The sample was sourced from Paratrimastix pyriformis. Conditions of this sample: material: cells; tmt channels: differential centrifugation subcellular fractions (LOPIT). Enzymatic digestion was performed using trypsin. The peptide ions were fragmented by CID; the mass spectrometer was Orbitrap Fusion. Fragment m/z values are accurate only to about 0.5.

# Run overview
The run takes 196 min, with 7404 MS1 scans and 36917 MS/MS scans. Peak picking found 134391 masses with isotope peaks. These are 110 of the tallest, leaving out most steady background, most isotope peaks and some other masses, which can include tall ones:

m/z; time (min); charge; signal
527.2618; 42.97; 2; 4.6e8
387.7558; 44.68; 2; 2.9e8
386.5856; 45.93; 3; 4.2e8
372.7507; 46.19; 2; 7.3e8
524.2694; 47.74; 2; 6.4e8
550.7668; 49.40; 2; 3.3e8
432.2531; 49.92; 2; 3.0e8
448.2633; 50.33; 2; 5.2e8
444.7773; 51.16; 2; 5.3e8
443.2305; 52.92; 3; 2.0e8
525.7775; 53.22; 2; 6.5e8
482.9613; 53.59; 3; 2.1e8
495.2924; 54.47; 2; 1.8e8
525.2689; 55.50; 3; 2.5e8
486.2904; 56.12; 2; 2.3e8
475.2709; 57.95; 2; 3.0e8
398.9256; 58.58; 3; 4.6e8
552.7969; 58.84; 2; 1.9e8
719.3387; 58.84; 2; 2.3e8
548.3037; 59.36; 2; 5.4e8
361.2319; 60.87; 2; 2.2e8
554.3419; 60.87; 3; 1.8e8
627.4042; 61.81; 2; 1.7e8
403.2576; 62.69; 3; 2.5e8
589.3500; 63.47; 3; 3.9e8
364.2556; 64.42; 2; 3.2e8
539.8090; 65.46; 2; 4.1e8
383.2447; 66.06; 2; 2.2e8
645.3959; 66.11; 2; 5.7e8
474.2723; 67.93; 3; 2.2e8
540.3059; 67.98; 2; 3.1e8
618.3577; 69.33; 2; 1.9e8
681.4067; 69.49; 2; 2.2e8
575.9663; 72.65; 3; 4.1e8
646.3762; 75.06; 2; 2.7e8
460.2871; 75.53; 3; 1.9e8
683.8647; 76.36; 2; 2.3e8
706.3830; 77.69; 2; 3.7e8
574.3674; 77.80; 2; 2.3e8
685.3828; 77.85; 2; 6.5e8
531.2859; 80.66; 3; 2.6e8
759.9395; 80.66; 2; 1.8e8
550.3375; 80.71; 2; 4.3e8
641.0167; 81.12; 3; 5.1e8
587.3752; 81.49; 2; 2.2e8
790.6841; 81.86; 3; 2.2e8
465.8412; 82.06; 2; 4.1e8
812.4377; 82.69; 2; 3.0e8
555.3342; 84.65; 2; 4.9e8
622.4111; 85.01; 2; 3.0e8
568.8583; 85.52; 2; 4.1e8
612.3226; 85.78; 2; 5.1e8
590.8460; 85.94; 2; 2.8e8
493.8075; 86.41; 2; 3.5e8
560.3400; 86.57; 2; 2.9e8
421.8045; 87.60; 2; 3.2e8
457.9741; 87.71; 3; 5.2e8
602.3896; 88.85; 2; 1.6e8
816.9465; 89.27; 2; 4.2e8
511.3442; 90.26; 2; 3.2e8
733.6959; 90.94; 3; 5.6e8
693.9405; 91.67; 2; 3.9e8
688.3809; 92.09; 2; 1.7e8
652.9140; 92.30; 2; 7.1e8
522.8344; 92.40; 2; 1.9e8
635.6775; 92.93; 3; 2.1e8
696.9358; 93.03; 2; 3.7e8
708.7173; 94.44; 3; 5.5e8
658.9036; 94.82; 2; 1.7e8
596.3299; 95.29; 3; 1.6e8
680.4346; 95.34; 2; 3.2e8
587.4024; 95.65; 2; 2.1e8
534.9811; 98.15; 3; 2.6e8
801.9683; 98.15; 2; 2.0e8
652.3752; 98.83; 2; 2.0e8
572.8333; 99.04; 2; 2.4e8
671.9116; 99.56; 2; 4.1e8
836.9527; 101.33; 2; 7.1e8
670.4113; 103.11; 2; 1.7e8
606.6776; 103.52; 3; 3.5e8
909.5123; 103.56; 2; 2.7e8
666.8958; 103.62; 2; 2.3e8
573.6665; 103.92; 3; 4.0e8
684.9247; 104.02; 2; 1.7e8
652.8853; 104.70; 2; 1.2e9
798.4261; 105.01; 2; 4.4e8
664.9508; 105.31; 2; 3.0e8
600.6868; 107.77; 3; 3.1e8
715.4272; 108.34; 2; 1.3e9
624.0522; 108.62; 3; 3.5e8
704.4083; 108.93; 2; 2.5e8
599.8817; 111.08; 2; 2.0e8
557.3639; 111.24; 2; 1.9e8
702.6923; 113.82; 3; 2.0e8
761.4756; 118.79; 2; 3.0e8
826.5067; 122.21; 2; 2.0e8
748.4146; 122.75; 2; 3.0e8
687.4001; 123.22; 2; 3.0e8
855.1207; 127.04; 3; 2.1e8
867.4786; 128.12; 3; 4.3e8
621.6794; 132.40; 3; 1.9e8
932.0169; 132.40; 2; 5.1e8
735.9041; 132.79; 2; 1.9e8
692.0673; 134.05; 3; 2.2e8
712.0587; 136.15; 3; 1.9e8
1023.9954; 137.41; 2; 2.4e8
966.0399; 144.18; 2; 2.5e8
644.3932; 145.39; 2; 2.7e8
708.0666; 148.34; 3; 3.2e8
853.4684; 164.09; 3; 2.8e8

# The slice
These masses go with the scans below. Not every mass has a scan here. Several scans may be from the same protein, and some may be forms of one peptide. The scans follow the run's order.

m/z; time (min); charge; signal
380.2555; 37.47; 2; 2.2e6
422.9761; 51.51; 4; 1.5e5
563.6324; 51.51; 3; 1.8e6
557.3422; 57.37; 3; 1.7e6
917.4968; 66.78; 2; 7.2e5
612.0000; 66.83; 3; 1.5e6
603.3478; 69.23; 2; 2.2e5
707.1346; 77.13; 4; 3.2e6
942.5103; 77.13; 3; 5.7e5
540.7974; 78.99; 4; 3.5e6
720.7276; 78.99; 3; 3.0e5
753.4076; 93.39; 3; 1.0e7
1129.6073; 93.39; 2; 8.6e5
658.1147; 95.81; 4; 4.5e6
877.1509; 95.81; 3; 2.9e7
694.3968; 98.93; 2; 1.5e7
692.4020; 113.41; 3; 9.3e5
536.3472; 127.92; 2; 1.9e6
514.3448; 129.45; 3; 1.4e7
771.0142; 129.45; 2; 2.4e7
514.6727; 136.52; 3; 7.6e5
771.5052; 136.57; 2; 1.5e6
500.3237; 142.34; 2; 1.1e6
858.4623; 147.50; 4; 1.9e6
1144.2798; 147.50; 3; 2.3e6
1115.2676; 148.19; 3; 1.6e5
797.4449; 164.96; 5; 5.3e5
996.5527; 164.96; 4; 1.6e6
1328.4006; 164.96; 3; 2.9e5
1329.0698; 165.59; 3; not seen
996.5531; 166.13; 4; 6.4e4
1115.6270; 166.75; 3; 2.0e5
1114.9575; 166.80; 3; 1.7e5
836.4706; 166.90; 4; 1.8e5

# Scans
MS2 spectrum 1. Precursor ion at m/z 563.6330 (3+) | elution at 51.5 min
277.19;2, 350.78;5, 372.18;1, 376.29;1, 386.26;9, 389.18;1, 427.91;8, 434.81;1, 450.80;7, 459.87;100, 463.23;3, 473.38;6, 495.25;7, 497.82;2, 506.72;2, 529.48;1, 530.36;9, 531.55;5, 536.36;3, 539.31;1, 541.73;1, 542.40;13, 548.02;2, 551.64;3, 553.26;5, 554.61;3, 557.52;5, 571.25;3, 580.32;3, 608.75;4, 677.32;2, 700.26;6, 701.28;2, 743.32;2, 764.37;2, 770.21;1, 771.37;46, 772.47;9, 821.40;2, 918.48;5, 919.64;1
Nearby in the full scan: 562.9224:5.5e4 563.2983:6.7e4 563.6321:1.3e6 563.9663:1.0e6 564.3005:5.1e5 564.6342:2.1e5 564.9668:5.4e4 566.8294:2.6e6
Identified fragments: {"473.38": "y2 +PK[TMT6plex]", "530.36": "y3 +G", "677.32": "y4 +M[Oxidation]", "821.40": "y6 +GS", "918.48": "y7 +P", "459.87": "y7^2+", "495.25": "y8^2+ +A", "553.26": "b3 +[TMT6plex]-EGH", "700.26": "b4 +F", "350.78": "b4^2+", "771.37": "b5 +A", "386.26": "b5^2+", "463.23": "b7^2+ +PG", "580.32": "b9^2+ +SM[Oxidation]", "608.75": "b10^2+ +G", "450.80": "y7-H2O^2+", "497.82": "b8-H2O^2+", "571.25": "b9-H2O^2+", "701.28": "b4 13C", "772.47": "b5 13C", "919.64": "y7 13C"}
Proposed peptide: [TMT6plex]-EGHFAPGSM[Oxidation]GPK[TMT6plex] [secure]
Source protein: Carbamate kinase (PAPYR_6208, A0ABQ8UFR7)

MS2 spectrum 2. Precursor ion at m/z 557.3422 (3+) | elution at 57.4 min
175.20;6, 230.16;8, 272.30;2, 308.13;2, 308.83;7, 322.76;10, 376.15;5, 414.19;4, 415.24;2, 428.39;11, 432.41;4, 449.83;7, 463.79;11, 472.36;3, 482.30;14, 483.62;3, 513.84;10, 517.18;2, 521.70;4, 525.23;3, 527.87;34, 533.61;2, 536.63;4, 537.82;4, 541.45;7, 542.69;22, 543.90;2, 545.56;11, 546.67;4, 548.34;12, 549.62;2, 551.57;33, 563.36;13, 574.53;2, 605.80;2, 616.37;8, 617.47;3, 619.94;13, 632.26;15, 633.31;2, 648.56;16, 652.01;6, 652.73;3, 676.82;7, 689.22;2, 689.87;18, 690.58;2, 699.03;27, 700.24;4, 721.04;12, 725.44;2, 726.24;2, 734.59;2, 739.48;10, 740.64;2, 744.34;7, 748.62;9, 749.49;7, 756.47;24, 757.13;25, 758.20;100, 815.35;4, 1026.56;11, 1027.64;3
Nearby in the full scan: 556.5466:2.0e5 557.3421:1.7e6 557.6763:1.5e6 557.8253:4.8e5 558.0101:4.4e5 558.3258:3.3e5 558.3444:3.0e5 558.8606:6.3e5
Identified fragments: {"175.20": "y1 +R", "432.41": "y4 +GTV", "545.56": "y5 +L", "616.37": "y6 +A", "308.83": "y6^2+", "744.34": "y7 +Q", "815.35": "y8 +A", "1026.56": "y10 +PN", "513.84": "y10^2+", "322.76": "b2^2+ +[TMT6plex]-GK[TMT6plex]", "428.39": "b4^2+ +PN", "463.79": "b5^2+ +A", "527.87": "b6^2+ +Q", "563.36": "b7^2+ +A", "619.94": "b8^2+ +L", "648.56": "b9^2+ +G", "699.03": "b10^2+ +T", "748.62": "b11^2+ +V", "414.19": "y4-H2O", "689.87": "b10-H2O^2+", "739.48": "b11-H2O^2+", "551.57": "prec-H2O^3+", "546.67": "y5 13C", "617.47": "y6 13C", "1027.64": "y10 13C"}
Proposed peptide: [TMT6plex]-GK[TMT6plex]PNAQALGTVR [secure]
Source protein: Carbamate kinase (PAPYR_6208, A0ABQ8UFR7)

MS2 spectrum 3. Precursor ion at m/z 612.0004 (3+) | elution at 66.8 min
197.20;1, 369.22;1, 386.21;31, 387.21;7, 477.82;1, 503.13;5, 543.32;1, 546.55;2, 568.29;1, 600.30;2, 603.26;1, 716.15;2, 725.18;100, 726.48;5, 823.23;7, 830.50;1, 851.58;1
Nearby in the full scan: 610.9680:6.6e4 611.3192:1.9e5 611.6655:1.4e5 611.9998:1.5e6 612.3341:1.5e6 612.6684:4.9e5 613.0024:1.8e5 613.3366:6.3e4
Identified fragments: {"386.21": "y4", "830.50": "y6 +SK[TMT6plex]", "503.13": "b7^2+", "725.18": "b9^2+ +SK[TMT6plex]", "823.23": "b11^2+ +PV", "726.48": "y5-NH3", "387.21": "y4 13C"}
Proposed peptide: [TMT6plex]-QFQGENASK[TMT6plex]PVGN [probable]
Source protein: Carbamate kinase (PAPYR_6208, A0ABQ8UFR7)

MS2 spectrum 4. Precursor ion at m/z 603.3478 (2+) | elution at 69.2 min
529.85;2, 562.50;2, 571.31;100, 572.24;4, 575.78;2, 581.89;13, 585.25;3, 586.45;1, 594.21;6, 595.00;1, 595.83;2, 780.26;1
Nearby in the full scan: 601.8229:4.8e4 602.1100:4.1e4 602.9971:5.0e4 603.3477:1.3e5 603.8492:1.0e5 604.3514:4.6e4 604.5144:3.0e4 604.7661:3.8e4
Identified fragments: no assignments
Proposed peptide: [TMT6plex]-SLM[Oxidation]QVNLR [uncertain]
Source protein: asparaginase (PAPYR_932, A0ABQ8UUV0), if the peptide is right

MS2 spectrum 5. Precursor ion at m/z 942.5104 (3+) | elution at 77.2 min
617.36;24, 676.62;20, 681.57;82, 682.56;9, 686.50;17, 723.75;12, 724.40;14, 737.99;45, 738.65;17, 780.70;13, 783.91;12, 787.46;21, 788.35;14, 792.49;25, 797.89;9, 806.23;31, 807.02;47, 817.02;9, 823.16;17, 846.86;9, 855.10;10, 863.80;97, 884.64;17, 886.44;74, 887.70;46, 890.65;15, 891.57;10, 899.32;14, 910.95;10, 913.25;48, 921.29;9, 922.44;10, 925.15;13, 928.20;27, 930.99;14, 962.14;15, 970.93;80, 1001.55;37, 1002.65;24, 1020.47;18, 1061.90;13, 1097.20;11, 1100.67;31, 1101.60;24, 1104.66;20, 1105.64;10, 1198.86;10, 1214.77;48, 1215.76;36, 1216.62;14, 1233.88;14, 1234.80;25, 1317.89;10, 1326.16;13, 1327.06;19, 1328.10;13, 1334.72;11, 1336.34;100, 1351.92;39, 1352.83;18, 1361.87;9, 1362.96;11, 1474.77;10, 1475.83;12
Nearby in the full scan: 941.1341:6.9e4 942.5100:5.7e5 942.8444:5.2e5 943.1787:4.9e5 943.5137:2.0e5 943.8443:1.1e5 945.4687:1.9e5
Identified fragments: {"686.50": "y6", "787.46": "y7 +T", "886.44": "y8 +V", "1001.55": "y9 +D", "1100.67": "y10 +V", "1214.77": "y11 +N", "676.62": "y12^2+ +H", "617.36": "b7^2+", "1361.87": "b8 +Q", "681.57": "b8^2+", "1474.77": "b9 +I", "806.23": "b10^2+ +H", "863.80": "b11^2+ +N", "913.25": "b12^2+ +V", "970.93": "b13^2+ +D", "1326.16": "b20^2+", "1334.72": "y12-NH3", "1097.20": "b16-H2O^2+", "737.99": "b9^2+ or b16^3+", "823.16": "y20^3+ or b18^3+", "1104.66": "b6 or y17^2+", "788.35": "y7 13C", "1002.65": "y9 13C", "1101.60": "y10 13C", "1215.76": "y11 13C", "1475.83": "b9 13C"}
Proposed peptide: [TMT6plex]-ETGTK[TMT6plex]EEQIHNVDVTAQQIAR [secure]
Source protein: Carbamate kinase (PAPYR_6208, A0ABQ8UFR7)

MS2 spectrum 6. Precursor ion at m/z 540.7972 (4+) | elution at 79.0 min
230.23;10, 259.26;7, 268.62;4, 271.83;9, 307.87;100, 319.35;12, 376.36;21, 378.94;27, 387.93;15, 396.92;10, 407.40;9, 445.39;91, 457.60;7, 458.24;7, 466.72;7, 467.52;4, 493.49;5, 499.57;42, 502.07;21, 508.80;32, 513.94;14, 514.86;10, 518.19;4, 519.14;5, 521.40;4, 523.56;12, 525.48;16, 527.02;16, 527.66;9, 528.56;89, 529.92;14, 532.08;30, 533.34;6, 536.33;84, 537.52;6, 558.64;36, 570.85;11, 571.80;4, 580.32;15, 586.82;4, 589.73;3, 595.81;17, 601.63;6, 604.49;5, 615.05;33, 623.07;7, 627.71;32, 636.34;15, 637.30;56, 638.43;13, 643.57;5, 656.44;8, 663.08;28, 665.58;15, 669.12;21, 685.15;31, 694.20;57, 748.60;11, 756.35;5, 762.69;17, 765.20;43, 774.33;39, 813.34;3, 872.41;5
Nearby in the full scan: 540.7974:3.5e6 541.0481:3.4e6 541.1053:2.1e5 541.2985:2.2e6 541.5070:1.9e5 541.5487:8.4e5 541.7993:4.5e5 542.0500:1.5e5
Identified fragments: {"376.36": "y1 +K[TMT6plex]", "536.33": "y2 +C[Carbamidomethyl]", "268.62": "y2^2+", "637.30": "y3 +T", "319.35": "y3^2+", "466.72": "y6^2+ +TGH", "523.56": "y7^2+ +I", "580.32": "y8^2+ +L", "636.34": "y9^2+ +I", "499.57": "b2 +[TMT6plex]-RL", "307.87": "b3^2+ +D", "445.39": "b5^2+ +C[Carbamidomethyl]D", "502.07": "b6^2+ +I", "558.64": "b7^2+ +L", "615.05": "b8^2+ +I", "665.58": "b9^2+ +T", "762.69": "b11^2+ +GH", "508.80": "b11^3+", "595.81": "b13^3+ +TC[Carbamidomethyl]", "518.19": "y2-H2O", "872.41": "b5-NH3", "387.93": "b4^2+ or y4^2+", "694.20": "y10^2+ or b10^2+", "774.33": "y4 or b4", "537.52": "y2 13C", "638.43": "y3 13C"}
Proposed peptide: [TMT6plex]-RLDC[Carbamidomethyl]DILITGHTC[Carbamidomethyl]K[TMT6plex] [secure]
Source protein: Vacuolar protein sorting-associated protein 29 (PAPYR_1589, A0ABQ8URZ9)

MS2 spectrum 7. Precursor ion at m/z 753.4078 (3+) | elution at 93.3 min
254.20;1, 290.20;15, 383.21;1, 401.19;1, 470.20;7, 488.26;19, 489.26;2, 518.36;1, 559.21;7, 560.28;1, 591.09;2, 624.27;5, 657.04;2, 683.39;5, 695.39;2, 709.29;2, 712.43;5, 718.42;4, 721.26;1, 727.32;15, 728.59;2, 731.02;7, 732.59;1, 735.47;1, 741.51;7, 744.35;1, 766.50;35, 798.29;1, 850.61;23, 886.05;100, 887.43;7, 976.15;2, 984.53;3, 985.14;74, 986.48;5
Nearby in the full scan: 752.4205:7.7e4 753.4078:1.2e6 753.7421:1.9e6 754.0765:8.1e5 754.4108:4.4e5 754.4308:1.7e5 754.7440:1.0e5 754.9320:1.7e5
Identified fragments: {"290.20": "y3 +PSS", "488.26": "y5 +PT", "727.32": "y8 +PAA", "624.27": "b7^2+", "695.39": "b9^2+ +AA", "731.02": "b10^2+ +A", "766.50": "b11^2+ +A", "850.61": "b13^2+ +PA", "886.05": "b14^2+ +A", "985.14": "b16^2+ +PT", "470.20": "y5-H2O", "489.26": "y5 13C"}
Proposed peptide: [TMT6plex]-AEFTK[TMT6plex]PDAAAAPAAPTPSS [probable]
Source protein: Vacuolar protein sorting-associated protein 29 (PAPYR_1589, A0ABQ8URZ9)

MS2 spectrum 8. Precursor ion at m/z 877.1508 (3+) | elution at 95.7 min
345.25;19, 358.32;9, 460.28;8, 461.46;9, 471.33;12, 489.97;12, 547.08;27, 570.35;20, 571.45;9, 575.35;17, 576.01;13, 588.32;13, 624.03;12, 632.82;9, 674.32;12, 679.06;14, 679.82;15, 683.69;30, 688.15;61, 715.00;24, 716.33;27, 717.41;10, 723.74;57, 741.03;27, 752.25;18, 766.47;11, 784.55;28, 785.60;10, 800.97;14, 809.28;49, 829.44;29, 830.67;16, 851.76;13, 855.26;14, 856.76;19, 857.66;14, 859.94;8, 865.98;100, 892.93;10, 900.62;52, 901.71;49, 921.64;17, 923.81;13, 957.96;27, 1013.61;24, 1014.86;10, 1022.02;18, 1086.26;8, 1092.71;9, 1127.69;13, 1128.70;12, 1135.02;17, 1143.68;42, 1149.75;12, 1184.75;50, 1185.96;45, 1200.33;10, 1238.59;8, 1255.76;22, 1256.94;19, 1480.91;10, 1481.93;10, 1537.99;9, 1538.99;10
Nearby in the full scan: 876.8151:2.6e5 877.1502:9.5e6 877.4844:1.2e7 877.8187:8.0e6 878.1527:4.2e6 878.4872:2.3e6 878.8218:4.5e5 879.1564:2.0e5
Identified fragments: {"345.25": "y3 +LGR", "460.28": "y4 +D", "588.32": "y5 +Q", "716.33": "y6 +Q", "829.44": "y7 +L", "900.62": "y8 +A", "1013.61": "y9 +L", "1127.69": "y10 +N", "1184.75": "y11 +G", "1255.76": "y12 +A", "1480.91": "y14 +PQ", "741.03": "y14^2+", "1537.99": "y15 +G", "855.26": "y17^2+ +GN", "923.81": "y18^2+ +H", "358.32": "b1 +[TMT6plex]-Q", "471.33": "b2 +I", "784.55": "b5 +VLT", "921.64": "b6 +H", "461.46": "b6^2+", "489.97": "b7^2+ +G", "1092.71": "b8 +N", "547.08": "b8^2+", "1149.75": "b9 +G", "575.35": "b9^2+", "624.03": "b10^2+ +P", "688.15": "b11^2+ +Q", "723.74": "b12^2+ +A", "809.28": "b14^2+ +GN", "957.96": "b17^2+ +LAL", "766.47": "b5-H2O", "679.06": "b11-H2O^2+", "856.76": "b15-H2O^2+", "570.35": "b3 or y5-H2O", "683.69": "b4 or y13-H2O^2+", "752.25": "b13^2+ or y22-H2O^3+", "717.41": "y6 13C", "785.60": "b5 13C", "1128.70": "y10 13C", "1256.94": "y12 13C", "1481.93": "y14 13C", "1538.99": "y15 13C"}
Proposed peptide: [TMT6plex]-QIVLTHGNGPQAGNLALQQDLGR [secure]
Source protein: Carbamate kinase (PAPYR_6208, A0ABQ8UFR7)

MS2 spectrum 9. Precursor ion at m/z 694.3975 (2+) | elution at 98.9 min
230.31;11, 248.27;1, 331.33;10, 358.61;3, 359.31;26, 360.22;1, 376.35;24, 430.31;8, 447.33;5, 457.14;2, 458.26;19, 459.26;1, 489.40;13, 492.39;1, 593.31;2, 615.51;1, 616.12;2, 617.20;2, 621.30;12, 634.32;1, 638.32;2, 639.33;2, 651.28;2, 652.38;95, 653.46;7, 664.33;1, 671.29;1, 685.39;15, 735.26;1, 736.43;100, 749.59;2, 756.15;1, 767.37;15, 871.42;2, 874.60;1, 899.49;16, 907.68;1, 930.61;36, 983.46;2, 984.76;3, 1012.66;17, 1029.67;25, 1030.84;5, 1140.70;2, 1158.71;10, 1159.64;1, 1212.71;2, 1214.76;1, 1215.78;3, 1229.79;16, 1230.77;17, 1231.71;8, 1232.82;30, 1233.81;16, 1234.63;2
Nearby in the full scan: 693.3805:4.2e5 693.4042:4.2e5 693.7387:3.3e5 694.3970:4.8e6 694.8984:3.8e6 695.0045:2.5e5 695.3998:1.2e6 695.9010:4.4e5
Identified fragments: {"376.35": "y1 +K[TMT6plex]", "489.40": "y2 +L", "652.38": "y3 +Y", "767.37": "y4 +D", "930.61": "y5 +Y", "1029.67": "y6 +V", "458.26": "b2 +[TMT6plex]-EV", "621.30": "b3 +Y", "736.43": "b4 +D", "899.49": "b5 +Y", "1012.66": "b6 +L", "331.33": "a1", "430.31": "a2", "593.31": "a3", "359.31": "b1 or y1-NH3", "685.39": "prec-H2O^2+", "459.26": "b2 13C", "653.46": "y3 13C", "1030.84": "y6 13C"}
Proposed peptide: [TMT6plex]-EVYDYLK[TMT6plex] [secure]
Source protein: Vacuolar protein sorting-associated protein 29 (PAPYR_1589, A0ABQ8URZ9)

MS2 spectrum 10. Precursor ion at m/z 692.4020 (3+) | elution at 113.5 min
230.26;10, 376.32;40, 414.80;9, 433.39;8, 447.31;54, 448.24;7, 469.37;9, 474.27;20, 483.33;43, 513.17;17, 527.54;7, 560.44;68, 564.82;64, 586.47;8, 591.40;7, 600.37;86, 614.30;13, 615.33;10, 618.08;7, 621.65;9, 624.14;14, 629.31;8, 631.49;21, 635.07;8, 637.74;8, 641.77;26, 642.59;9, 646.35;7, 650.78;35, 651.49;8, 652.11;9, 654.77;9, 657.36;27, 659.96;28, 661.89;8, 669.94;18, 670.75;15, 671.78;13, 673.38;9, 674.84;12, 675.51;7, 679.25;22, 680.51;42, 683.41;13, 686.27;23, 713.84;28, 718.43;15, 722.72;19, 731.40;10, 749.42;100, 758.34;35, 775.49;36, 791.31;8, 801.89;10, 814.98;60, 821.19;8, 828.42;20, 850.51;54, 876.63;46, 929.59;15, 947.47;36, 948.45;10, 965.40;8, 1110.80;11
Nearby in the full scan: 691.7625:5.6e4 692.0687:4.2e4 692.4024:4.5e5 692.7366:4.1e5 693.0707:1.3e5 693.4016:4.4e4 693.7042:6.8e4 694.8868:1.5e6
Identified fragments: {"376.32": "y1 +K[TMT6plex]", "447.31": "y2 +A", "560.44": "y3 +L", "631.49": "y4 +A", "718.43": "y5 +S", "775.49": "y6 +G", "876.63": "y7 +T", "474.27": "y8^2+ +A", "1110.80": "y9 +Y", "674.84": "y11^2+ +TH", "731.40": "y12^2+ +L", "614.30": "b4", "828.42": "b6 +LT", "483.33": "b7^2+ +H", "564.82": "b8^2+ +Y", "600.37": "b9^2+ +A", "650.78": "b10^2+ +T", "679.25": "b11^2+ +G", "758.34": "b13^2+ +SA", "814.98": "b14^2+ +L", "850.51": "b15^2+ +A", "929.59": "y8-H2O", "749.42": "b13-H2O^2+", "947.47": "y8 or b7-H2O", "448.24": "y2 13C"}
Proposed peptide: [TMT6plex]-GIVDLTHYATGSALAK[TMT6plex] [secure]
Source protein: asparaginase (PAPYR_932, A0ABQ8UUV0)

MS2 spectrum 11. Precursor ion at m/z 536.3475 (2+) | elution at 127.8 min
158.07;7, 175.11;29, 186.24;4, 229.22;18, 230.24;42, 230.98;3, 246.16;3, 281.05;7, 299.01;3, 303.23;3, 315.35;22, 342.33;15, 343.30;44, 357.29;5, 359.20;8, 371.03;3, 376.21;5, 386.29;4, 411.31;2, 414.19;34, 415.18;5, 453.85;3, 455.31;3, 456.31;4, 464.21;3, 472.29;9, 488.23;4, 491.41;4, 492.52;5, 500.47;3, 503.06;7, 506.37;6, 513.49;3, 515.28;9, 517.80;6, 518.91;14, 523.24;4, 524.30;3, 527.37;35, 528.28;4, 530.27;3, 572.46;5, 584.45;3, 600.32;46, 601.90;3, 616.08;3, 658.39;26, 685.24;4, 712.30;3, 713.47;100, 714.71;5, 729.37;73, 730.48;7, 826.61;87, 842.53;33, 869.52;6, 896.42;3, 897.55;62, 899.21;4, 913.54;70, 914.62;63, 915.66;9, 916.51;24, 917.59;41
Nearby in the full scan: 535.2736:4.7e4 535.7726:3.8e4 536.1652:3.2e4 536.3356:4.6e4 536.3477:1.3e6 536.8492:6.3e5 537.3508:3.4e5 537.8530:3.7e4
Identified fragments: {"175.11": "y1 +R", "246.16": "y2 +A", "359.20": "y3 +L", "472.29": "y4 +L", "658.39": "y5 +W", "729.37": "y6 +A", "343.30": "b1 +[TMT6plex]-L", "414.19": "b2 +A", "600.32": "b3 +W", "713.47": "b4 +L", "826.61": "b5 +L", "897.55": "b6 +A", "158.07": "y1-NH3", "455.31": "y4-NH3", "315.35": "a1", "386.29": "a2", "869.52": "a6", "527.37": "prec-H2O^2+", "415.18": "b2 13C", "730.48": "y6 13C"}
Proposed peptide: [TMT6plex]-LAWLLAR [secure]
Source protein: asparaginase (PAPYR_932, A0ABQ8UUV0)

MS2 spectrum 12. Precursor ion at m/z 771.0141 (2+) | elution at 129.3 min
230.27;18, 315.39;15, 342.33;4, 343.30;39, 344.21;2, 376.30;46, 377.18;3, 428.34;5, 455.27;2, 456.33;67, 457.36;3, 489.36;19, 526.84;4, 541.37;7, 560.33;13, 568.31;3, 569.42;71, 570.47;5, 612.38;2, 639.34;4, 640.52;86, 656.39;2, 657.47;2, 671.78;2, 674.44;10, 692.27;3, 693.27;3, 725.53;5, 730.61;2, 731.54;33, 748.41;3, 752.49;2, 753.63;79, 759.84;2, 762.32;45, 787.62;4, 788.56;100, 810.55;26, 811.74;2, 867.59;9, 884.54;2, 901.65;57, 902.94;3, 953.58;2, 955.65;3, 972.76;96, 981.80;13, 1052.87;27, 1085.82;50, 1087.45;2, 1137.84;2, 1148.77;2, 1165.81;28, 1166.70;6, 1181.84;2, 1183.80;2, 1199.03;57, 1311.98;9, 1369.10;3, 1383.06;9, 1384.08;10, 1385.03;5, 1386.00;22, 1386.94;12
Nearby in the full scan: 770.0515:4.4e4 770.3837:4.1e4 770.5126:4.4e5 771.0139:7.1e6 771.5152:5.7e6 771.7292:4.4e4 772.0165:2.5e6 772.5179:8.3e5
Identified fragments: {"376.30": "y1 +K[TMT6plex]", "489.36": "y2 +I", "560.33": "y3 +A", "674.44": "y4 +N", "731.54": "y5 +G", "788.56": "y6 +G", "901.65": "y7 +L", "972.76": "y8 +A", "1085.82": "y9 +I", "1199.03": "y10 +L", "343.30": "b1 +[TMT6plex]-I", "456.33": "b2 +L", "569.42": "b3 +I", "640.52": "b4 +A", "753.63": "b5 +L", "810.55": "b6 +G", "867.59": "b7 +G", "981.80": "b8 +N", "1052.87": "b9 +A", "1165.81": "b10 +I", "656.39": "y4-H2O", "657.47": "y4-NH3", "884.54": "y7-NH3", "955.65": "y8-NH3", "1181.84": "y10-NH3", "1148.77": "b10-NH3", "315.39": "a1", "428.34": "a2", "541.37": "a3", "612.38": "a4", "725.53": "a5", "1137.84": "a10", "762.32": "prec-H2O^2+", "377.18": "y1 13C", "457.36": "b2 13C", "570.47": "b3 13C", "811.74": "b6 13C", "1166.70": "b10 13C"}
Proposed peptide: [TMT6plex]-ILIALGGNAIK[TMT6plex] [secure]
Source protein: Carbamate kinase (PAPYR_6208, A0ABQ8UFR7)

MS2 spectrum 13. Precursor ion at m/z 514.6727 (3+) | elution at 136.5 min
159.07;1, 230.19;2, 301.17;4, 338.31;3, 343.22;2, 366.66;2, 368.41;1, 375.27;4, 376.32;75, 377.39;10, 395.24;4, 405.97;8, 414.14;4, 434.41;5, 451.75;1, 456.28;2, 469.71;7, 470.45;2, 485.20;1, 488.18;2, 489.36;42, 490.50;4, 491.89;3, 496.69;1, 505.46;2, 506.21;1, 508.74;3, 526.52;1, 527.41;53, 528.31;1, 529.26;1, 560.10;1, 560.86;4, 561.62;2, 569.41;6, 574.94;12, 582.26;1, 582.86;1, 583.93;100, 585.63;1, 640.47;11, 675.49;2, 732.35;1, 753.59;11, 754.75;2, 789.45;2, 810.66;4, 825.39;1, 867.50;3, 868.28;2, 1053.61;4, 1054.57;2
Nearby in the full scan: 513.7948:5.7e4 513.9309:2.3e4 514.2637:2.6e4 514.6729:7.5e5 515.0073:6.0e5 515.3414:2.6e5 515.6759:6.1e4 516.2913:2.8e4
Relative to scan 12, the neutral mass is about 0.98 Da heavier. Recurring here: that scan's b3, b4, b5, b6, b7, y1 and y2.
Identified fragments: {"376.32": "y1 +K[TMT6plex]", "489.36": "y2 +I", "338.31": "y4^2+ +N[Deamidated]A", "789.45": "y6 +GG", "395.24": "y6^2+", "569.41": "b3 +[TMT6plex]-ILI", "640.47": "b4 +A", "753.59": "b5 +L", "810.66": "b6 +G", "405.97": "b6^2+", "867.50": "b7 +G", "434.41": "b7^2+", "491.89": "b8^2+ +N[Deamidated]", "1053.61": "b9 +A", "527.41": "b9^2+", "583.93": "b10^2+ +I", "574.94": "b10-H2O^2+", "508.74": "prec-H2O^3+", "490.50": "y2 13C", "754.75": "b5 13C", "1054.57": "b9 13C"}
Proposed peptide: [TMT6plex]-ILIALGGN[Deamidated]AIK[TMT6plex] [secure]
Source protein: Carbamate kinase (PAPYR_6208, A0ABQ8UFR7)

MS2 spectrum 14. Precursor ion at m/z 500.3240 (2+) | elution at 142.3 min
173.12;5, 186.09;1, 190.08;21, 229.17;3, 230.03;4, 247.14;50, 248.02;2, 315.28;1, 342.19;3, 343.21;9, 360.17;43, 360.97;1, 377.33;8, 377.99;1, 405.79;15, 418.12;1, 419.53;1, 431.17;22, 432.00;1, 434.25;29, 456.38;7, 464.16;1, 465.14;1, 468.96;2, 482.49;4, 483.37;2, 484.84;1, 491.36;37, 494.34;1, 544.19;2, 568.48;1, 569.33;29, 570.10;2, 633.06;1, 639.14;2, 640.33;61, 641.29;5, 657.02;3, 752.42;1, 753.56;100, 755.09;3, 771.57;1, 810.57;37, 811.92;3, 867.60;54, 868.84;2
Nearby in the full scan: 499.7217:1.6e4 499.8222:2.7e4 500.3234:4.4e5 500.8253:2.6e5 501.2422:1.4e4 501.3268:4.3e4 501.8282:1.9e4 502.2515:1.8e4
Relative to scan 12, the neutral mass is about 541.38 Da lighter. Recurring here: scan 12's b1, b2, b3, b5, b6 and b7. Moved by the same mass: that scan's y5 to 190.08 (y2 here), y6 to 247.14 (y3 here), y7 to 360.17 (y4 here), y8 to 431.17 (y5 here), y9 to 544.19 (y6 here).
Identified fragments: {"190.08": "y2 +GN", "247.14": "y3 +G", "360.17": "y4 +L", "431.17": "y5 +A", "544.19": "y6 +I", "343.21": "b1 +[TMT6plex]-I", "456.38": "b2 +L", "569.33": "b3 +I", "753.56": "b5 +AL", "810.57": "b6 +G", "867.60": "b7 +G", "173.12": "y2-NH3", "229.17": "y3-H2O", "230.03": "y3-NH3", "342.19": "y4-H2O", "640.33": "b4 or y7-NH3", "491.36": "prec-H2O^2+", "432.00": "y5 13C"}
Proposed peptide: [TMT6plex]-ILIALGGN [secure]
Source protein: Carbamate kinase (PAPYR_6208, A0ABQ8UFR7)

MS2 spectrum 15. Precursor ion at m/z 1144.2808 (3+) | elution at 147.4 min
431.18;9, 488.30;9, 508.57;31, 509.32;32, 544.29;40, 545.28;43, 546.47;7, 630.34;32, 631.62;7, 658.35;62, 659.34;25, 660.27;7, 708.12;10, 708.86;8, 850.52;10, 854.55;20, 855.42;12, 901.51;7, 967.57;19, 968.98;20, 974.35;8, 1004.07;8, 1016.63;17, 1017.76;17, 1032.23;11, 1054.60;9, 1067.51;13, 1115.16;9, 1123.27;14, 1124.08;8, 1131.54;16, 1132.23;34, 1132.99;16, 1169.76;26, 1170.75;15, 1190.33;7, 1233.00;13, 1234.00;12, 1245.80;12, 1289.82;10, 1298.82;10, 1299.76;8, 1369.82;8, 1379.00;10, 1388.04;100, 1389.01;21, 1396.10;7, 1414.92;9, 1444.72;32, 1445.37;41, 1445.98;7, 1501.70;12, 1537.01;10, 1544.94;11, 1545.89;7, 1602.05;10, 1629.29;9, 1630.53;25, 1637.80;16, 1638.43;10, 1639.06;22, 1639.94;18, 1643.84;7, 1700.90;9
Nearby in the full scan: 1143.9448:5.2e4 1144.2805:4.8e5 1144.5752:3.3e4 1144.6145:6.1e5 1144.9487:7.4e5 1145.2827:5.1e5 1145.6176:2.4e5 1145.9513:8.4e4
Identified fragments: {"431.18": "y4", "544.29": "y5 +L", "659.34": "y6 +D", "1016.63": "y7 +K[TMT6plex]", "1414.92": "y11", "708.12": "y11^2+", "850.52": "y14^2+ +GVE", "974.35": "y16^2+ +FT", "1067.51": "y19^2+ +AGG", "1233.00": "y22^2+ +SDE", "488.30": "b4", "545.28": "b5 +G", "658.35": "b6 +I", "854.55": "b8 +PV", "967.57": "b9 +I", "1054.60": "b10 +S", "1169.76": "b11 +D", "1298.82": "b12 +E", "1369.82": "b13 +A", "1444.72": "b26^2+", "1629.29": "b30^2+", "630.34": "a6", "1131.54": "y8 or y20^2+", "546.47": "b5 13C", "660.27": "y6 13C", "855.42": "b8 13C", "1170.75": "b11 13C", "1299.76": "b12 13C"}
Proposed peptide: [TMT6plex]-SGGGGIPVISDEAGGFTGVEAVIDK[TMT6plex]DLAGQR [secure]
Source protein: Carbamate kinase (PAPYR_6208, A0ABQ8UFR7)

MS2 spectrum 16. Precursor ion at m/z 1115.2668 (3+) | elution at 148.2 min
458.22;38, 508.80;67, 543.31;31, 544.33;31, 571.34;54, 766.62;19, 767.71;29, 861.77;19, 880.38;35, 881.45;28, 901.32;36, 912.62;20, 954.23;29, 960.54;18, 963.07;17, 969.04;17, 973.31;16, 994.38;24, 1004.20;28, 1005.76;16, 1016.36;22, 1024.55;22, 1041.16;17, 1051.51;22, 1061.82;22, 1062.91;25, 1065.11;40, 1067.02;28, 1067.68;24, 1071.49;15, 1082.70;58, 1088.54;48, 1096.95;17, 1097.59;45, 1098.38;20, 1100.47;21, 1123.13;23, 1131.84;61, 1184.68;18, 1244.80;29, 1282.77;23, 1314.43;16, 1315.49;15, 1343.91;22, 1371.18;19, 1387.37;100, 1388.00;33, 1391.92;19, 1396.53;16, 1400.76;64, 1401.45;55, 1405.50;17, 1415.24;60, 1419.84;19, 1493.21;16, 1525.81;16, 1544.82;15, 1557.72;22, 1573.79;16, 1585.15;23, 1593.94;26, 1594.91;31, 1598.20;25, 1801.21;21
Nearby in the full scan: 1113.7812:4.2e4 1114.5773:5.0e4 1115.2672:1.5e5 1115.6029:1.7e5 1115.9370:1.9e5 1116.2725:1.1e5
Against scan 15, the neutral mass is about 87.04 Da lighter. Shared peaks include that scan's y5 and y19^2+. Shifted by that mass: scan 15's b5 to 458.22 (b4 here), b6 to 571.34 (b5 here), b8 to 767.71 (b7 here), b9 to 880.38 (b8 here), b11 to 1082.70 (b10 here).
Identified fragments: {"544.33": "y5", "508.80": "y7^2+ +K[TMT6plex]D", "1244.80": "y9 +ID", "1343.91": "y10 +V", "1801.21": "y15", "1067.02": "y19^2+", "1387.37": "y25^2+", "963.07": "y26^3+ +I", "458.22": "b4", "571.34": "b5 +I", "767.71": "b7 +PV", "880.38": "b8 +I", "1082.70": "b10 +SD", "1282.77": "b12 +EA", "1400.76": "b25^2+", "1493.21": "b27^2+ +LA", "1391.92": "b25-H2O^2+", "901.32": "y15^2+ or b18^2+", "1131.84": "y8 or y20^2+", "1525.81": "b15-H2O or y12-H2O"}
Proposed peptide: [TMT6plex]-GGGGIPVISDEAGGFTGVEAVIDK[TMT6plex]DLAGQR [secure]
Source protein: Carbamate kinase (PAPYR_6208, A0ABQ8UFR7)

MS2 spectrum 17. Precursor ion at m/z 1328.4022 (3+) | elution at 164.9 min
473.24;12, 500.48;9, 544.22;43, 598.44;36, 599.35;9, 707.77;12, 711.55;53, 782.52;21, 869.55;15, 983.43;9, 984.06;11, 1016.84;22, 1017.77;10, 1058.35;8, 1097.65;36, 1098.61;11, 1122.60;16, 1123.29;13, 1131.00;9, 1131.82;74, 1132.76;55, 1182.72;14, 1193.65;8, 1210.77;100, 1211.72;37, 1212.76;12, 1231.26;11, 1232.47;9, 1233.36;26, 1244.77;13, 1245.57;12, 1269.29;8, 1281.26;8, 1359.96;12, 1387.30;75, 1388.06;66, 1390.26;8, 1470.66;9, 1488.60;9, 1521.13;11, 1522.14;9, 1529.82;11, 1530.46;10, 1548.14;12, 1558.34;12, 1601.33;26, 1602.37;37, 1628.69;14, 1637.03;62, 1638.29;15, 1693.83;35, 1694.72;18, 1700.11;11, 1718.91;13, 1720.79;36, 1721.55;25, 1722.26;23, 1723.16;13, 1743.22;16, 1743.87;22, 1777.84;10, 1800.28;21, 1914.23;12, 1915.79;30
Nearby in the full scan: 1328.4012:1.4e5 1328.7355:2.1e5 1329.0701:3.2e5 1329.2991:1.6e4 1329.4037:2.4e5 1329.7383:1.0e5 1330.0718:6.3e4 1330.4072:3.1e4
Against scan 15, this peptide measures about 552.36 Da heavier. The peaks in common include scan 15's y5 and y7. Moved by the same mass, divided by the ion's charge: scan 15's b5 to 1097.65 (b11 here), b6 to 1210.77 (b12 here), b26^2+ to 1720.79 (b32^2+ here).
Identified fragments: {"544.22": "y5", "1016.84": "y7 +K[TMT6plex]D", "1244.77": "y9 +ID", "1700.11": "y14", "1387.30": "y25^2+", "1601.33": "y31^2+", "1637.03": "y32^2+ +A", "1693.83": "y33^2+ +I", "1743.22": "y34^2+ +V", "598.44": "b4", "711.55": "b5 +I", "782.52": "b6 +A", "869.55": "b7 +S", "1097.65": "b11", "1210.77": "b12 +I", "1720.79": "b32^2+", "1182.72": "a12", "1131.82": "y20^2+ or y8", "599.35": "b4 13C", "1017.77": "y7 13C", "1098.61": "b11 13C", "1211.72": "b12 13C", "1245.57": "y9 13C"}
Proposed peptide: [TMT6plex]-GVIVIASGGGGIPVISDEAGGFTGVEAVIDK[TMT6plex]DLAGQR [probable]
Source protein: Carbamate kinase (PAPYR_6208, A0ABQ8UFR7)

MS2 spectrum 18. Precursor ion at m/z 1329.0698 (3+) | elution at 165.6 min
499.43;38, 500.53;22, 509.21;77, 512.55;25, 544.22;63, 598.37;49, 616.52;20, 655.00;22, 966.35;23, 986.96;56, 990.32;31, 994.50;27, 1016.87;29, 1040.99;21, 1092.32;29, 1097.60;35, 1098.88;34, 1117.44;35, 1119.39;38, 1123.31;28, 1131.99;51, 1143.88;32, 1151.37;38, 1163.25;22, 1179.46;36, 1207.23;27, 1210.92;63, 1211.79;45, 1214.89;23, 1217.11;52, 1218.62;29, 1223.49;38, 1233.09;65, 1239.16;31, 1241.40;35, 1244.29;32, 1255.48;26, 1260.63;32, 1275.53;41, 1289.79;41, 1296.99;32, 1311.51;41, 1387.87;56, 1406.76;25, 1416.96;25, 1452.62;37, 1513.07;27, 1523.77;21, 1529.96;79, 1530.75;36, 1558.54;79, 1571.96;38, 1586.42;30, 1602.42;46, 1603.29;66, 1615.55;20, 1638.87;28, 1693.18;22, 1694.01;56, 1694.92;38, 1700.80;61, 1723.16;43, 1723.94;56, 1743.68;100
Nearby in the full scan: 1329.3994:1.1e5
Identified fragments: {"544.22": "y5", "1016.87": "y7 +K[TMT6plex]D", "499.43": "b3 +[TMT6plex]-GVI", "598.37": "b4 +V", "1097.60": "b11", "1210.92": "b12 +I", "1406.76": "b14 +PV", "990.32": "b20^2+", "1092.32": "b22^2+ +GF", "1131.99": "y20^2+ or y8", "1233.09": "y22^2+ or y36^3+", "1211.79": "b12 13C"}
Proposed peptide: [TMT6plex]-GVIVIASGGGGIPVISDEAGGFTGVEAVIDK[TMT6plex]DLAGQR at M+2 [probable]
Source protein: Carbamate kinase (PAPYR_6208, A0ABQ8UFR7)

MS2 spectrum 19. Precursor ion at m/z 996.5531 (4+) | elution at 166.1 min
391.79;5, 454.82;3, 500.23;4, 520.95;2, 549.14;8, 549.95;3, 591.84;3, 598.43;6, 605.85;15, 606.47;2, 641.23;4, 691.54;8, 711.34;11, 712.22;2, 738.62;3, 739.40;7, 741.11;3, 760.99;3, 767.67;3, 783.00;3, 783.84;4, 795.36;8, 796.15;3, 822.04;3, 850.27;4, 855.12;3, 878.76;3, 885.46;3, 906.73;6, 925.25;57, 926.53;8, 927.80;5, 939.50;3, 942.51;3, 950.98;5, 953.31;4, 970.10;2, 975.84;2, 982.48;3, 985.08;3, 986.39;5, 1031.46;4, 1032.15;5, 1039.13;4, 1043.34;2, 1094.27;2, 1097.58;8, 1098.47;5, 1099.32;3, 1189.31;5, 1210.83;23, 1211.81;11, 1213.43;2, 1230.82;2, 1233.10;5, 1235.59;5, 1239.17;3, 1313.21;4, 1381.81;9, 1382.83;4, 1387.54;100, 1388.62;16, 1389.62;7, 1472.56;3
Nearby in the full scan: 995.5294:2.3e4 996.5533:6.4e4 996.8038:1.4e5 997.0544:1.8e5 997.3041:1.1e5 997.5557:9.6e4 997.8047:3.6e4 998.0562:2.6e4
Same neutral mass as scan 17, at another charge. Shared peaks include scan 17's b4, b5, b11, b12 and y25^2+.
Identified fragments: {"1031.46": "y18^2+", "1189.31": "y21^2+ +DEA", "1387.54": "y25^2+", "925.25": "y25^3+", "598.43": "b4", "711.34": "b5 +I", "926.53": "b8 +ASG", "1097.58": "b11 +GGG", "549.14": "b11^2+", "1210.83": "b12 +I", "605.85": "b12^2+", "712.22": "b5 13C", "1098.47": "b11 13C", "1211.81": "b12 13C"}
Proposed peptide: [TMT6plex]-GVIVIASGGGGIPVISDEAGGFTGVEAVIDK[TMT6plex]DLAGQR [probable]
Source protein: Carbamate kinase (PAPYR_6208, A0ABQ8UFR7)

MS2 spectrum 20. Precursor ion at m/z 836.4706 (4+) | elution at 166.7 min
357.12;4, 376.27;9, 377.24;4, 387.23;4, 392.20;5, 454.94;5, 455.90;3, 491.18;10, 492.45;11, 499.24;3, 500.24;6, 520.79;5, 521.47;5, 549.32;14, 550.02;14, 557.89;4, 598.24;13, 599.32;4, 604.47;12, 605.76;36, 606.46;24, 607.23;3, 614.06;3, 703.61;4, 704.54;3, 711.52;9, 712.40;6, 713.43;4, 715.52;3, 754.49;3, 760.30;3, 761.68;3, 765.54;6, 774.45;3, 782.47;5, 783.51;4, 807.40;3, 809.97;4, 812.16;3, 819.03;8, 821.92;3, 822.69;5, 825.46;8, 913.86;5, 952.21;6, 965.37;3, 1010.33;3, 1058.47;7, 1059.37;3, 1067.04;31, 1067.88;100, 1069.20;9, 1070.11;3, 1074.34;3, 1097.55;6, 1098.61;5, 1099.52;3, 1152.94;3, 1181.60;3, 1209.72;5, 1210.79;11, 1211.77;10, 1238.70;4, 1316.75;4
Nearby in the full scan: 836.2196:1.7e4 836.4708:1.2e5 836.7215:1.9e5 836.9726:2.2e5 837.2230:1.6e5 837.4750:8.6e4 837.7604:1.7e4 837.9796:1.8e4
Against scan 19, the neutral mass is about 640.33 Da lighter. The peaks in common include scan 19's b4, b5, b11, b11^2+, b12 and b12^2+. Shifted by that mass, divided by the ion's charge: scan 19's y25^2+ to 1067.04 (y19^2+ here).
Identified fragments: {"376.27": "y1 +K[TMT6plex]", "491.18": "y2 +D", "604.47": "y3 +I", "774.45": "y5 +AV", "1067.04": "y19^2+", "1316.75": "y26^2+", "499.24": "b3 +[TMT6plex]-GVI", "598.24": "b4 +V", "711.52": "b5 +I", "782.47": "b6 +A", "492.45": "b9^2+ +SGG", "1097.55": "b11 +GG", "549.32": "b11^2+", "1210.79": "b12 +I", "605.76": "b12^2+", "599.32": "b4 13C", "1098.61": "b11 13C", "1211.77": "b12 13C"}
Proposed peptide: [TMT6plex]-GVIVIASGGGGIPVISDEAGGFTGVEAVIDK[TMT6plex] [probable]
Source protein: Carbamate kinase (PAPYR_6208, A0ABQ8UFR7)

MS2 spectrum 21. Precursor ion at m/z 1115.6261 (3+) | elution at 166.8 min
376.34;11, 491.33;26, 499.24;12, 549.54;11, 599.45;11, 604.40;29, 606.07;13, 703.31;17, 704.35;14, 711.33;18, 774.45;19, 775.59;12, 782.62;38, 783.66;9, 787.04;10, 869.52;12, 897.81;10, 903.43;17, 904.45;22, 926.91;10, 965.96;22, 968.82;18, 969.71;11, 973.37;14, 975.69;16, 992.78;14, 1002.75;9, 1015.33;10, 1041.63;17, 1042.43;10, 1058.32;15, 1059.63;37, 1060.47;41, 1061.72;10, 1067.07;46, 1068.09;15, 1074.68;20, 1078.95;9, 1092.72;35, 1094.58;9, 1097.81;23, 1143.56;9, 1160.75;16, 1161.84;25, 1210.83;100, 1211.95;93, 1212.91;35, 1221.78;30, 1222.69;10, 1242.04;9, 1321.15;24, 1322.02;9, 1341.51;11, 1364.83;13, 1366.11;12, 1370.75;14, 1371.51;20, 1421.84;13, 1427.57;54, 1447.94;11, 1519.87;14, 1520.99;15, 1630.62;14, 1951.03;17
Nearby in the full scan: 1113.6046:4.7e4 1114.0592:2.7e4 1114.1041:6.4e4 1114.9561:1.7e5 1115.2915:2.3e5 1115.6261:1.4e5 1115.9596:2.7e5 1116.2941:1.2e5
Identified fragments: {"376.34": "y1 +K[TMT6plex]", "491.33": "y2 +D", "604.40": "y3 +I", "703.31": "y4 +V", "774.45": "y5 +A", "903.43": "y6 +E", "1002.75": "y7 +V", "1059.63": "y8 +G", "1160.75": "y9 +T", "1364.83": "y11 +GF", "1421.84": "y12 +G", "968.82": "y17^2+", "1067.07": "y19^2+ +PV", "499.24": "b3 +[TMT6plex]-GVI", "782.62": "b6 +VIA", "869.52": "b7 +S", "1097.81": "b11", "549.54": "b11^2+", "1210.83": "b12 +I", "606.07": "b12^2+", "1519.87": "b15 +PVI", "1321.15": "b27^2+", "1041.63": "y8-H2O", "1058.32": "y19-H2O^2+", "711.33": "b5 or y12^2+", "783.66": "b6 13C", "1042.43": "y8-H2O 13C", "1211.95": "b12 13C"}
Proposed peptide: [TMT6plex]-GVIVIASGGGGIPVISDEAGGFTGVEAVIDK[TMT6plex] at M+2 [secure]
Source protein: Carbamate kinase (PAPYR_6208, A0ABQ8UFR7)

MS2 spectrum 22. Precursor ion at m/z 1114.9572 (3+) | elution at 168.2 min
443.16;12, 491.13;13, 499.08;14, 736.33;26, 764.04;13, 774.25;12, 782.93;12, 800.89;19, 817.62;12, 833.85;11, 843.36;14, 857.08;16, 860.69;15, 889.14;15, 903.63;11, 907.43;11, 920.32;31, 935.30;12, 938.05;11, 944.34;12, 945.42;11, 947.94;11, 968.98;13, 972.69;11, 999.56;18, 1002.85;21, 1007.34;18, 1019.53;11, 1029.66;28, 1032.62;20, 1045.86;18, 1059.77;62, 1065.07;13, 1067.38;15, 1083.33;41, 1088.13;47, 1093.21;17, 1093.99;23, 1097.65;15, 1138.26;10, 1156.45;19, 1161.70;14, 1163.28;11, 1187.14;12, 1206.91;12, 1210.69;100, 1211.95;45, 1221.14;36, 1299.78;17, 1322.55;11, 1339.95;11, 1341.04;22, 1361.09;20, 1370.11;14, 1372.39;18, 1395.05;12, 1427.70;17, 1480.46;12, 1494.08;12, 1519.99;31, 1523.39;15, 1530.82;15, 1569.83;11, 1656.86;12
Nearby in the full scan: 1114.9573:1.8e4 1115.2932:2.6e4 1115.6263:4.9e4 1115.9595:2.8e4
Same neutral mass as scan 20, in a different charge state, but 2 min later. The peaks in common include that scan's b11, b12 and y19^2+.
Identified fragments: {"903.63": "y6", "1002.85": "y7 +V", "1059.77": "y8 +G", "968.98": "y17^2+", "1067.38": "y19^2+ +PV", "1097.65": "b11", "1210.69": "b12 +I", "1519.99": "b15 +PVI", "1221.14": "b25^2+", "1083.33": "b22-H2O^2+", "1211.95": "b25-H2O^2+"}
Proposed peptide: [TMT6plex]-GVIVIASGGGGIPVISDEAGGFTGVEAVIDK[TMT6plex] [probable]
Source protein: Carbamate kinase (PAPYR_6208, A0ABQ8UFR7)

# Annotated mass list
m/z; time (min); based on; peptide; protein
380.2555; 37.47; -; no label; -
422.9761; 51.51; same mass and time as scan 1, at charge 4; [TMT6plex]-EGHFAPGSM[Oxidation]GPK[TMT6plex]; Carbamate kinase (A0ABQ8UFR7)
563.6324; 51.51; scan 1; [TMT6plex]-EGHFAPGSM[Oxidation]GPK[TMT6plex]; Carbamate kinase (A0ABQ8UFR7)
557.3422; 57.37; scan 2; [TMT6plex]-GK[TMT6plex]PNAQALGTVR; Carbamate kinase (A0ABQ8UFR7)
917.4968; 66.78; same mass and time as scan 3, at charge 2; [TMT6plex]-QFQGENASK[TMT6plex]PVGN; Carbamate kinase (A0ABQ8UFR7)
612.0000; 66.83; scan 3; [TMT6plex]-QFQGENASK[TMT6plex]PVGN; Carbamate kinase (A0ABQ8UFR7)
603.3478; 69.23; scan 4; [TMT6plex]-SLM[Oxidation]QVNLR (uncertain); asparaginase (A0ABQ8UUV0), if the peptide is right
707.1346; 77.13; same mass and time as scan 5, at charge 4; [TMT6plex]-ETGTK[TMT6plex]EEQIHNVDVTAQQIAR; Carbamate kinase (A0ABQ8UFR7)
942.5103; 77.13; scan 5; [TMT6plex]-ETGTK[TMT6plex]EEQIHNVDVTAQQIAR; Carbamate kinase (A0ABQ8UFR7)
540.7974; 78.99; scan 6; [TMT6plex]-RLDC[Carbamidomethyl]DILITGHTC[Carbamidomethyl]K[TMT6plex]; Vacuolar protein sorting-associated protein 29 (A0ABQ8URZ9)
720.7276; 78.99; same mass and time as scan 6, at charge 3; [TMT6plex]-RLDC[Carbamidomethyl]DILITGHTC[Carbamidomethyl]K[TMT6plex]; Vacuolar protein sorting-associated protein 29 (A0ABQ8URZ9)
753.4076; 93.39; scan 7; [TMT6plex]-AEFTK[TMT6plex]PDAAAAPAAPTPSS; Vacuolar protein sorting-associated protein 29 (A0ABQ8URZ9)
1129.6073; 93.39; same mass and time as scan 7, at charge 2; [TMT6plex]-AEFTK[TMT6plex]PDAAAAPAAPTPSS; Vacuolar protein sorting-associated protein 29 (A0ABQ8URZ9)
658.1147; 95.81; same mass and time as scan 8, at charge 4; [TMT6plex]-QIVLTHGNGPQAGNLALQQDLGR; Carbamate kinase (A0ABQ8UFR7)
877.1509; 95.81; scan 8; [TMT6plex]-QIVLTHGNGPQAGNLALQQDLGR; Carbamate kinase (A0ABQ8UFR7)
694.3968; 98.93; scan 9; [TMT6plex]-EVYDYLK[TMT6plex]; Vacuolar protein sorting-associated protein 29 (A0ABQ8URZ9)
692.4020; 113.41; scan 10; [TMT6plex]-GIVDLTHYATGSALAK[TMT6plex]; asparaginase (A0ABQ8UUV0)
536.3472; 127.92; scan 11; [TMT6plex]-LAWLLAR; asparaginase (A0ABQ8UUV0)
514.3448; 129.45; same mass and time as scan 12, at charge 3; [TMT6plex]-ILIALGGNAIK[TMT6plex]; Carbamate kinase (A0ABQ8UFR7)
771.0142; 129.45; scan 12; [TMT6plex]-ILIALGGNAIK[TMT6plex]; Carbamate kinase (A0ABQ8UFR7)
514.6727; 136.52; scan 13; [TMT6plex]-ILIALGGN[Deamidated]AIK[TMT6plex]; Carbamate kinase (A0ABQ8UFR7)
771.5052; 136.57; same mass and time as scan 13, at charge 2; [TMT6plex]-ILIALGGN[Deamidated]AIK[TMT6plex]; Carbamate kinase (A0ABQ8UFR7)
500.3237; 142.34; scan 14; [TMT6plex]-ILIALGGN; Carbamate kinase (A0ABQ8UFR7)
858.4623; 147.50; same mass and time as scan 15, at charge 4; [TMT6plex]-SGGGGIPVISDEAGGFTGVEAVIDK[TMT6plex]DLAGQR; Carbamate kinase (A0ABQ8UFR7)
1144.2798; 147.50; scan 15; [TMT6plex]-SGGGGIPVISDEAGGFTGVEAVIDK[TMT6plex]DLAGQR; Carbamate kinase (A0ABQ8UFR7)
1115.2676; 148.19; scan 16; [TMT6plex]-GGGGIPVISDEAGGFTGVEAVIDK[TMT6plex]DLAGQR; Carbamate kinase (A0ABQ8UFR7)
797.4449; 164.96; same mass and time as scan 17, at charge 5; [TMT6plex]-GVIVIASGGGGIPVISDEAGGFTGVEAVIDK[TMT6plex]DLAGQR; Carbamate kinase (A0ABQ8UFR7)
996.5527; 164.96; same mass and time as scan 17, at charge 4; [TMT6plex]-GVIVIASGGGGIPVISDEAGGFTGVEAVIDK[TMT6plex]DLAGQR; Carbamate kinase (A0ABQ8UFR7)
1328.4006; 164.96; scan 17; [TMT6plex]-GVIVIASGGGGIPVISDEAGGFTGVEAVIDK[TMT6plex]DLAGQR; Carbamate kinase (A0ABQ8UFR7)
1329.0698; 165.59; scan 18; [TMT6plex]-GVIVIASGGGGIPVISDEAGGFTGVEAVIDK[TMT6plex]DLAGQR at M+2; Carbamate kinase (A0ABQ8UFR7)
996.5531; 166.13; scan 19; [TMT6plex]-GVIVIASGGGGIPVISDEAGGFTGVEAVIDK[TMT6plex]DLAGQR; Carbamate kinase (A0ABQ8UFR7)
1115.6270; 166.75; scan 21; [TMT6plex]-GVIVIASGGGGIPVISDEAGGFTGVEAVIDK[TMT6plex] at M+2; Carbamate kinase (A0ABQ8UFR7)
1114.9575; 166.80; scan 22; [TMT6plex]-GVIVIASGGGGIPVISDEAGGFTGVEAVIDK[TMT6plex]; Carbamate kinase (A0ABQ8UFR7)
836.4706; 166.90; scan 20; [TMT6plex]-GVIVIASGGGGIPVISDEAGGFTGVEAVIDK[TMT6plex]; Carbamate kinase (A0ABQ8UFR7)

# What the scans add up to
- Scans 1, 2, 3, 5, 8, 12, 13, 14, 15, 16, 17, 18, 19, 20, 21 and 22: 11 peptides of Carbamate kinase (PAPYR_6208, A0ABQ8UFR7). These scans cover residues 3-13, 17-37, 46-68, 124-136, 190-226, 250-261 and 271-282 of its 319 residues.
- Scans 6, 7 and 9: 3 peptides of Vacuolar protein sorting-associated protein 29 (PAPYR_1589, A0ABQ8URZ9). These scans cover residues 50-56, 111-124 and 183-201 of its 201 residues.
- Scans 10 and 11: 2 peptides of asparaginase (PAPYR_932, A0ABQ8UUV0). These scans cover residues 314-329 and 347-353 of its 386 residues. Scan 4 may belong here too.